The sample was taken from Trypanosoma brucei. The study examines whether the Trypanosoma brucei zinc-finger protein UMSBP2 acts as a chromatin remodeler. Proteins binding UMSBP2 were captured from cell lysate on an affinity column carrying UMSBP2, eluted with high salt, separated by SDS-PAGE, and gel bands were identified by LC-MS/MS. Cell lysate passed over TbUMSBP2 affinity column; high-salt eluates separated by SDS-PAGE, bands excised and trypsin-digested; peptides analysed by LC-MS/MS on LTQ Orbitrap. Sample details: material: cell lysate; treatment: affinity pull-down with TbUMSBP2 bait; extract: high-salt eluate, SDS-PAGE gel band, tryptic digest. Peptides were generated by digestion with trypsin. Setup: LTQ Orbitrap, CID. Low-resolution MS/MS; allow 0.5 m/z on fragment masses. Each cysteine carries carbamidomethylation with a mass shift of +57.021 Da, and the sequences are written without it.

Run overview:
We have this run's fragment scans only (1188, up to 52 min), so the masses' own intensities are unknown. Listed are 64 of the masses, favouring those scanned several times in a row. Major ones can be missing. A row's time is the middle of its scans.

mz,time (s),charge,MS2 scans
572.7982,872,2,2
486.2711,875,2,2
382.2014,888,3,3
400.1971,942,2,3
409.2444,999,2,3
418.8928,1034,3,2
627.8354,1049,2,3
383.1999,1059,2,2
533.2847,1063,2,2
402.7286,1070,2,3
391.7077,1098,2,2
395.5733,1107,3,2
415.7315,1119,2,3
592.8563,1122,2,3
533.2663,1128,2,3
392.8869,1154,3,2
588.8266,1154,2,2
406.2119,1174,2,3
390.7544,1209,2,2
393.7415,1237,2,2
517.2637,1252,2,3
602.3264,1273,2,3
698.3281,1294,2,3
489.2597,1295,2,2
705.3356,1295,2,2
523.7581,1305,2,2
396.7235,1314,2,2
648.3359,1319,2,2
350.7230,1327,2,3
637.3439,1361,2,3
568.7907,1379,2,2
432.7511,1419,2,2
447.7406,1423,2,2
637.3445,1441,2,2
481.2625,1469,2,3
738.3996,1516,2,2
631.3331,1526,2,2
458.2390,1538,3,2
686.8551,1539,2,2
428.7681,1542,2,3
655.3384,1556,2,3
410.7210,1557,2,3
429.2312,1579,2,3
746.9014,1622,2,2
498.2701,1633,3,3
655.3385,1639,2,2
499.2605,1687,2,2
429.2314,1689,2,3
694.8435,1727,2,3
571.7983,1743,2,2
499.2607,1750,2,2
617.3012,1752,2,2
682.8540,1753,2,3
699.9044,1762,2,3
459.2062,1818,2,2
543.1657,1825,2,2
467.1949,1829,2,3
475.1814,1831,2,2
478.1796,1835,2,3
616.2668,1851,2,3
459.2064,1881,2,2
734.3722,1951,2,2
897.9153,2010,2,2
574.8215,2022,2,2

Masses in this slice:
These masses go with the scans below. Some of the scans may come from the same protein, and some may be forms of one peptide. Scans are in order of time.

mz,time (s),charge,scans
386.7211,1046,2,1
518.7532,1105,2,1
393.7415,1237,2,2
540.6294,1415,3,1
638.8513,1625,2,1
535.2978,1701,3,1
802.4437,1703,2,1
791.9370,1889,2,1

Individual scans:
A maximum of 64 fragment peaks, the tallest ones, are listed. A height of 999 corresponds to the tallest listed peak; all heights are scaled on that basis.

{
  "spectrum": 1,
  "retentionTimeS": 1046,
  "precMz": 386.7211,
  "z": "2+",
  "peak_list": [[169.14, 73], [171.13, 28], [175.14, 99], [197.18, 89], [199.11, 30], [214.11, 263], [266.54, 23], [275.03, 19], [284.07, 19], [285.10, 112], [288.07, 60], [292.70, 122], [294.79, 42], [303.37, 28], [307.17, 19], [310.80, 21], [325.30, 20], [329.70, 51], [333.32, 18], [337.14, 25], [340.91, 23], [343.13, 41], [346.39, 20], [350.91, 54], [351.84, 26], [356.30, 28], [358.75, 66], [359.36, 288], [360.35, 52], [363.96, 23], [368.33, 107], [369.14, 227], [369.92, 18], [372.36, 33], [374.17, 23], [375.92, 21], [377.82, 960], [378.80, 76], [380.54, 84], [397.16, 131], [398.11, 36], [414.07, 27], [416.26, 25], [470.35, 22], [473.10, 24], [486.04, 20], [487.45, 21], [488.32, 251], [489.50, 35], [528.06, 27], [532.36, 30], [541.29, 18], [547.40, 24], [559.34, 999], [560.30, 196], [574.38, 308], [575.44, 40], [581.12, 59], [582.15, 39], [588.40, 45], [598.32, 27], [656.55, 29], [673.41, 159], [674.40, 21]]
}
Suggested sequence: VNAEALR (confidence 99%)
Protein: Asparagine synthetase a, putative (Tb07.27M11.260, Q57WT9)
What each peak is: 175.14 -> y1 | 197.18 -> b2-NH3 | 214.11 -> b2 | 285.10 -> b3 | 359.36 -> y3 | 360.35 -> y3 isotope | 377.82 -> precursor-H2O 2+ | 397.16 -> b4-NH3 | 398.11 -> b4-NH3 isotope | 470.35 -> y4-H2O | 488.32 -> y4 | 489.50 -> y4 isotope | 541.29 -> y5-H2O | 559.34 -> y5 | 560.30 -> y5 isotope | 598.32 -> b6 | 673.41 -> y6 | 674.40 -> y6 isotope

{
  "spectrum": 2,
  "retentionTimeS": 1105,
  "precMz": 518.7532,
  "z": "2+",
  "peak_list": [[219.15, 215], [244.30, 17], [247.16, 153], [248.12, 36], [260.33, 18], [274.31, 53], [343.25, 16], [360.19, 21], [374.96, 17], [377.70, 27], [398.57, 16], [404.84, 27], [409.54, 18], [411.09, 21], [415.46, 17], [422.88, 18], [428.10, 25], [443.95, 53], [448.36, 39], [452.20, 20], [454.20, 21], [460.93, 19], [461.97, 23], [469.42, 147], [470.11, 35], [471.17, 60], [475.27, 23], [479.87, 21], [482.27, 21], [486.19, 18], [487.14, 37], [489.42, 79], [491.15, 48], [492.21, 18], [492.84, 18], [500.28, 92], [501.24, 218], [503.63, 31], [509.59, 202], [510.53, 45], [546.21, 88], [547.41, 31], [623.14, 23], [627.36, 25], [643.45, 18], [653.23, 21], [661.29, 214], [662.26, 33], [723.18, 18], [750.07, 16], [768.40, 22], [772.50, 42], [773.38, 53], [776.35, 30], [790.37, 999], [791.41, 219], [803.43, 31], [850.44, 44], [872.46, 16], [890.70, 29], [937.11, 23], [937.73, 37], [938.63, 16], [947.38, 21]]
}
Suggested sequence: VFEDGENVK (confidence 99%)
Protein: Ankyrin repeat protein (Tb11.02.2520, Q385S7)
What each peak is: 219.15 -> a2 | 247.16 -> b2 | 360.19 -> y3 | 469.42 -> y8 2+ | 471.17 -> y4-H2O | 489.42 -> y4 | 491.15 -> b4 | 492.21 -> b4 isotope | 509.59 -> precursor-H2O 2+ | 546.21 -> y5 | 661.29 -> y6 | 662.26 -> y6 isotope | 772.50 -> y7-H2O | 790.37 -> y7

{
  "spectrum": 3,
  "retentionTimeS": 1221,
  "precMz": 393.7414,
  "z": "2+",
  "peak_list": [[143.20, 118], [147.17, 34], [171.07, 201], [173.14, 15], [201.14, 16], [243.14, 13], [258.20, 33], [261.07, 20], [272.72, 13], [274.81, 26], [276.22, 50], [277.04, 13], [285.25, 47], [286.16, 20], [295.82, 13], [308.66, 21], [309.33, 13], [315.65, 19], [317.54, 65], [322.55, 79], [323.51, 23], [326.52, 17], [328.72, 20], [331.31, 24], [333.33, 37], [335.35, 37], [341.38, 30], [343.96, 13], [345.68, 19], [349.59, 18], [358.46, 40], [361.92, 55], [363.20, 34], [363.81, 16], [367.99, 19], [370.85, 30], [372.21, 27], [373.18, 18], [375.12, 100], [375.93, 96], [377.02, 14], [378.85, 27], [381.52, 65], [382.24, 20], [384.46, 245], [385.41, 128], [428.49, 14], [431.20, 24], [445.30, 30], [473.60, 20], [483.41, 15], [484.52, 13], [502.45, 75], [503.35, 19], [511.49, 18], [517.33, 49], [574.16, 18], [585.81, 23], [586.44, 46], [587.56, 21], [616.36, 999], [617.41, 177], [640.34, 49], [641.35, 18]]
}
Suggested sequence: LGLQVEK (confidence 80%); or VALQIDK (confidence 5%)
Different peptides fit this precursor.
Protein: Uncharacterized protein (Tb11.01.6710, Q381S8), if the peptide is right
What each peak is, taking the likeliest candidate: 143.20 -> a2 | 147.17 -> y1 | 171.07 -> b2 | 258.20 -> y2-H2O | 276.22 -> y2 | 375.12 -> y3 | 616.36 -> y5 | 617.41 -> y5 isotope | 640.34 -> b6 | 641.35 -> b6 isotope

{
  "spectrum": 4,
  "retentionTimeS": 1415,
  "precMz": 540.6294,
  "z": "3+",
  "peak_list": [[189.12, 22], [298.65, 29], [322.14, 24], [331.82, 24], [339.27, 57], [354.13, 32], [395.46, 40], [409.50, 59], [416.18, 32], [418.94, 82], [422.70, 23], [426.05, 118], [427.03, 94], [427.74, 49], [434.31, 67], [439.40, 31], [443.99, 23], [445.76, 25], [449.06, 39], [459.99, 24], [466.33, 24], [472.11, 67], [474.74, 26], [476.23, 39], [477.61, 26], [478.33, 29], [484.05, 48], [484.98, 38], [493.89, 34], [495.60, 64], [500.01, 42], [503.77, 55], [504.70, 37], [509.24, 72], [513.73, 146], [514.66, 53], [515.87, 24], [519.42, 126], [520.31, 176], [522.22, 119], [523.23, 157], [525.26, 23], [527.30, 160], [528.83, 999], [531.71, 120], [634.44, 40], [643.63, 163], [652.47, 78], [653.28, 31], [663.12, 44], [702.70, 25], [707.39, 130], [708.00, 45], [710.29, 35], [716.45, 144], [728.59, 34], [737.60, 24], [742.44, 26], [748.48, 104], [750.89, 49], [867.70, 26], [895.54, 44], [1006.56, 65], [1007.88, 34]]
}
Suggested sequence: TSKPIPTM(+15.99)NSLSSLK (confidence 99%)
Protein: Asparagine synthetase a, putative (Tb07.27M11.260, Q57WT9)
What each peak is: 189.12 -> b2 | 434.31 -> y4 | 493.89 -> b9 2+ | 527.30 -> b5 | 634.44 -> y6 | 643.63 -> y12-H2O 2+ | 652.47 -> y12 2+ | 707.39 -> y13-H2O 2+ or b7-H2O | 716.45 -> y13 2+ | 737.60 -> b14 2+ | 748.48 -> y7 | 895.54 -> y8

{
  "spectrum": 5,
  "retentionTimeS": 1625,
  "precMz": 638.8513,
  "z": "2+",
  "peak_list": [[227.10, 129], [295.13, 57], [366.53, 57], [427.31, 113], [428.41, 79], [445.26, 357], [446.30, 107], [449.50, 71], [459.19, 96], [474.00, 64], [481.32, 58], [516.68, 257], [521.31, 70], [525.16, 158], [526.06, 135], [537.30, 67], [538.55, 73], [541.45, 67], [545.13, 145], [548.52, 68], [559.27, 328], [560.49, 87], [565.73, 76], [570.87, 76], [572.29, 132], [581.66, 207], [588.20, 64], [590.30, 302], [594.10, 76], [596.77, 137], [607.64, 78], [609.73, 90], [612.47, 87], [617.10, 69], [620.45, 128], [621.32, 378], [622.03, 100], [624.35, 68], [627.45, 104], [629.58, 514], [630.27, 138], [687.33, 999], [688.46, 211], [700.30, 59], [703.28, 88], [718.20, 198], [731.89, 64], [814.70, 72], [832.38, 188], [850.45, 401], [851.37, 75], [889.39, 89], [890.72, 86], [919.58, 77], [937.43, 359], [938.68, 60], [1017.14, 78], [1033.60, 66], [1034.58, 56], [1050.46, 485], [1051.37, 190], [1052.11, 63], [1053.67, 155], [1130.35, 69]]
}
Suggested sequence: LLLSYGANPNSK (confidence 99%)
Protein: Ankyrin repeat protein (Tb11.02.2520, Q385S7)
What each peak is: 227.10 -> b2 | 427.31 -> b4 | 445.26 -> y4 | 446.30 -> y4 isotope | 559.27 -> y5 | 572.29 -> b5-H2O | 590.30 -> b5 | 629.58 -> precursor-H2O 2+ | 630.27 -> y6 | 687.33 -> y7 | 688.46 -> y7 isotope | 700.30 -> b7-H2O | 832.38 -> b8 | 850.45 -> y8 | 851.37 -> y8 isotope | 937.43 -> y9 | 1050.46 -> y10 | 1051.37 -> y10 isotope

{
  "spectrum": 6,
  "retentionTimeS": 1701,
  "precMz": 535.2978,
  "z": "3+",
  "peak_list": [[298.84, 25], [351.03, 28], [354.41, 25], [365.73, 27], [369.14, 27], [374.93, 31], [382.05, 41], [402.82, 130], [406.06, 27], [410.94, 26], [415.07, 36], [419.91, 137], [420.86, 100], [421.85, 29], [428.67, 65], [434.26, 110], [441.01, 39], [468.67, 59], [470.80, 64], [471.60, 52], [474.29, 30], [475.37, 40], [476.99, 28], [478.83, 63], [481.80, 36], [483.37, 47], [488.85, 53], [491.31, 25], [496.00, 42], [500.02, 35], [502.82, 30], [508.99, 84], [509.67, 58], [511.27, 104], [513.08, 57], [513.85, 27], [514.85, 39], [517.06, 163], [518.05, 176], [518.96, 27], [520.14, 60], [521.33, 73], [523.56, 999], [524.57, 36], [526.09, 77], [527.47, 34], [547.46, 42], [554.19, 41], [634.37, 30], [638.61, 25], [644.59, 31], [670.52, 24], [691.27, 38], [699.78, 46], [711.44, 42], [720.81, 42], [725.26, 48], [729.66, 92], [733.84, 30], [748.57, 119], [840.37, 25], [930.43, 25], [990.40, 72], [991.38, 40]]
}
Relative to scan 4, the neutral mass is about 15.99 Da lighter. Recurring here: scan 4's y4, y6 and y7. Moved by the same mass, divided by the ion's charge: that scan's b14 2+ to 729.66.
Suggested sequence: TSKPIPTMNSLSSLK (confidence 98%)
Protein: Asparagine synthetase a, putative (Tb07.27M11.260, Q57WT9)
What each peak is: 419.91 -> b8-H2O 2+ | 434.26 -> y4 | 547.46 -> y5 | 634.37 -> y6 | 729.66 -> b14 2+ | 748.57 -> y7

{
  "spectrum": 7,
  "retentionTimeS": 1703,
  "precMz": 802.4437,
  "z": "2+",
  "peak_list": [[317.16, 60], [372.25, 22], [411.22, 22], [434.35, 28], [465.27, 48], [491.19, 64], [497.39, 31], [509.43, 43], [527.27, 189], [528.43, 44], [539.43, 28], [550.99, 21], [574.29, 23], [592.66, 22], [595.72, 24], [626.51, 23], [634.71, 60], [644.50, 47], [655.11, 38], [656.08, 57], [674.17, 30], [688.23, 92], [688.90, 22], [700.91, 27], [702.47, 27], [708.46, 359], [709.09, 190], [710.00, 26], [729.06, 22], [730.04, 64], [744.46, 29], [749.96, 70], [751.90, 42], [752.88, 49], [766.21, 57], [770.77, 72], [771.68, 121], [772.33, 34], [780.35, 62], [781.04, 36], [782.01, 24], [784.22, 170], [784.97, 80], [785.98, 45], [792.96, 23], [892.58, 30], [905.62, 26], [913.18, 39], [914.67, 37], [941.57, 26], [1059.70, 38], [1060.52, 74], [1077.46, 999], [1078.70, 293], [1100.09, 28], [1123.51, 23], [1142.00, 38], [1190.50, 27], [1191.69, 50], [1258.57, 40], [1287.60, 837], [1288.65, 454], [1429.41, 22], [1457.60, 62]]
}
Suggested sequence: TSKPIPTMNSLSSLK (confidence 99%)
Protein: Asparagine synthetase a, putative (Tb07.27M11.260, Q57WT9)
What each peak is: 317.16 -> b3 | 527.27 -> b5 | 528.43 -> b5 isotope | 595.72 -> y11 2+ | 708.46 -> y13 2+ | 751.90 -> y14 2+ | 1060.52 -> y10-NH3 | 1077.46 -> y10 | 1190.50 -> y11 | 1287.60 -> y12 | 1288.65 -> y12 isotope | 1457.60 -> b14

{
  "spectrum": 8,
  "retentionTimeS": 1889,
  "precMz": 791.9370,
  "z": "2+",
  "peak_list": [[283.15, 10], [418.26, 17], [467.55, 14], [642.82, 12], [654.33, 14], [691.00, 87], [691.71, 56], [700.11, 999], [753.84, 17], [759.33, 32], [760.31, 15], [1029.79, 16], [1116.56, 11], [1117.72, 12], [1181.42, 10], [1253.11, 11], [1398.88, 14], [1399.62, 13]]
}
Suggested sequence: AIPNASFEVVHSLAK (confidence 99%)
Protein: Asparagine synthetase a, putative (Tb07.27M11.260, Q57WT9)
What each peak is: 691.00 -> y13-H2O 2+ | 700.11 -> y13 2+

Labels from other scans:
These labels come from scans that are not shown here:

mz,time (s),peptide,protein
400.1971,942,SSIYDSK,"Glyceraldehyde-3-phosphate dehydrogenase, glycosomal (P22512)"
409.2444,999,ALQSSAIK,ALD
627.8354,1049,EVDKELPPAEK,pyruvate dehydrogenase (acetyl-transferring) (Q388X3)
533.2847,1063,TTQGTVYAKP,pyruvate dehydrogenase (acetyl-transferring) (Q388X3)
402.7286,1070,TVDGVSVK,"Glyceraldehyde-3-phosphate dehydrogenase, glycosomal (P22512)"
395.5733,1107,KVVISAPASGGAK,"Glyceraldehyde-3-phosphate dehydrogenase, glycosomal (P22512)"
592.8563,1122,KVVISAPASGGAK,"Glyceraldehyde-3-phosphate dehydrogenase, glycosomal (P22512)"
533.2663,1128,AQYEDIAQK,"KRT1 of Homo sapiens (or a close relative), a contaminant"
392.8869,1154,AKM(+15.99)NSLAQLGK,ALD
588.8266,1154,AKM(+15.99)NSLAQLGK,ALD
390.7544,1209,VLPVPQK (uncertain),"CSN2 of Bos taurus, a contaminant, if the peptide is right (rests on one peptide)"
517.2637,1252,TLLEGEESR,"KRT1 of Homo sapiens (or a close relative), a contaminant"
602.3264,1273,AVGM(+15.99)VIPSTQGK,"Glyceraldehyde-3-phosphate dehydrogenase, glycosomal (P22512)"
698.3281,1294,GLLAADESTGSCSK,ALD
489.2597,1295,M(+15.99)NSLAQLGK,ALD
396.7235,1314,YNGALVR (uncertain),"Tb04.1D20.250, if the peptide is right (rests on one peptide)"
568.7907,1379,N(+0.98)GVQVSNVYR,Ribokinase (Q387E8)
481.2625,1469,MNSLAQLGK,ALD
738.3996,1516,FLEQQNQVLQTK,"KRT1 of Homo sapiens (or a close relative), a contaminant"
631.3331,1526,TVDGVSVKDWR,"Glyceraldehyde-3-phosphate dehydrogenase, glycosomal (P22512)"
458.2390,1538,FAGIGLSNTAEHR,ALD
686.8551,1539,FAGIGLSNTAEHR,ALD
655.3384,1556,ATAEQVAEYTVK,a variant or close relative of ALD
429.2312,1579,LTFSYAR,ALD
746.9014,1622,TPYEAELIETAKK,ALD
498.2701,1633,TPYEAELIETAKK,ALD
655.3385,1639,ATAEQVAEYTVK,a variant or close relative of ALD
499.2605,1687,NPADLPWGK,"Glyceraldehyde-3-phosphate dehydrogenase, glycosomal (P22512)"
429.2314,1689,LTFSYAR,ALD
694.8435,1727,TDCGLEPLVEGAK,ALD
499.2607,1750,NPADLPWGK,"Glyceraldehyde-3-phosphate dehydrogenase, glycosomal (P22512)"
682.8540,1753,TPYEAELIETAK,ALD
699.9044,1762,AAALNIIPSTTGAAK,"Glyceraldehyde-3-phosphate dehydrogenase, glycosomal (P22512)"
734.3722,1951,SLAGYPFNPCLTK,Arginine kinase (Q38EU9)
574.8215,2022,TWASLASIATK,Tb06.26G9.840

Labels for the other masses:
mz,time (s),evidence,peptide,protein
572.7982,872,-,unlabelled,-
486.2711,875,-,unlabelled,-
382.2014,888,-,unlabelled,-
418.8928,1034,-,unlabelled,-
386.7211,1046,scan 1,VNAEALR,Tb07.27M11.260
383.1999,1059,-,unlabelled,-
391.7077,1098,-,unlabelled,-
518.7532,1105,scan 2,VFEDGENVK,Ankyrin repeat protein (Q385S7)
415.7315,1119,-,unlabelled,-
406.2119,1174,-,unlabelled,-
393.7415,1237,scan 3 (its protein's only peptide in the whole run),LGLQVEK (uncertain),"Uncharacterized protein (Q381S8), if the peptide is right (rests on one peptide)"
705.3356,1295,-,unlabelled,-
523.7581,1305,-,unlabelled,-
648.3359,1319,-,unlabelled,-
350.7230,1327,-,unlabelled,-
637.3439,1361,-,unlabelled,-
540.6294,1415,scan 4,TSKPIPTM(+15.99)NSLSSLK,Tb07.27M11.260
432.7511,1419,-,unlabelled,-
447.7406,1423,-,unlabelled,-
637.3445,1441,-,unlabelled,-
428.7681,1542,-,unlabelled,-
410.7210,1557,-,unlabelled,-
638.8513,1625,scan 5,LLLSYGANPNSK,Ankyrin repeat protein (Q385S7)
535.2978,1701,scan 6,TSKPIPTMNSLSSLK,Tb07.27M11.260
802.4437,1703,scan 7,TSKPIPTMNSLSSLK,Tb07.27M11.260
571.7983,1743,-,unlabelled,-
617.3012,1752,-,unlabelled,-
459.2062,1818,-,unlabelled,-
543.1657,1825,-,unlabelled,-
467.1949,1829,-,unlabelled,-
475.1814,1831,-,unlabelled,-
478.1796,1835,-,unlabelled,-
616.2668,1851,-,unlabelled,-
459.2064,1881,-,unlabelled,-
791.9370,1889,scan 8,AIPNASFEVVHSLAK,Tb07.27M11.260
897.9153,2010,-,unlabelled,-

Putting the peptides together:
- Scans 1, 4, 6, 7 and 8: 3 peptides of Asparagine synthetase a, putative (Tb07.27M11.260, Q57WT9). These scans cover residues 65-79, 238-252 and 278-284 of its 351 residues.
- Scans 2 and 5: 2 peptides of Ankyrin repeat protein (Tb11.02.2520, Q385S7). These scans cover residues 229-240 and 287-295 of its 392 residues.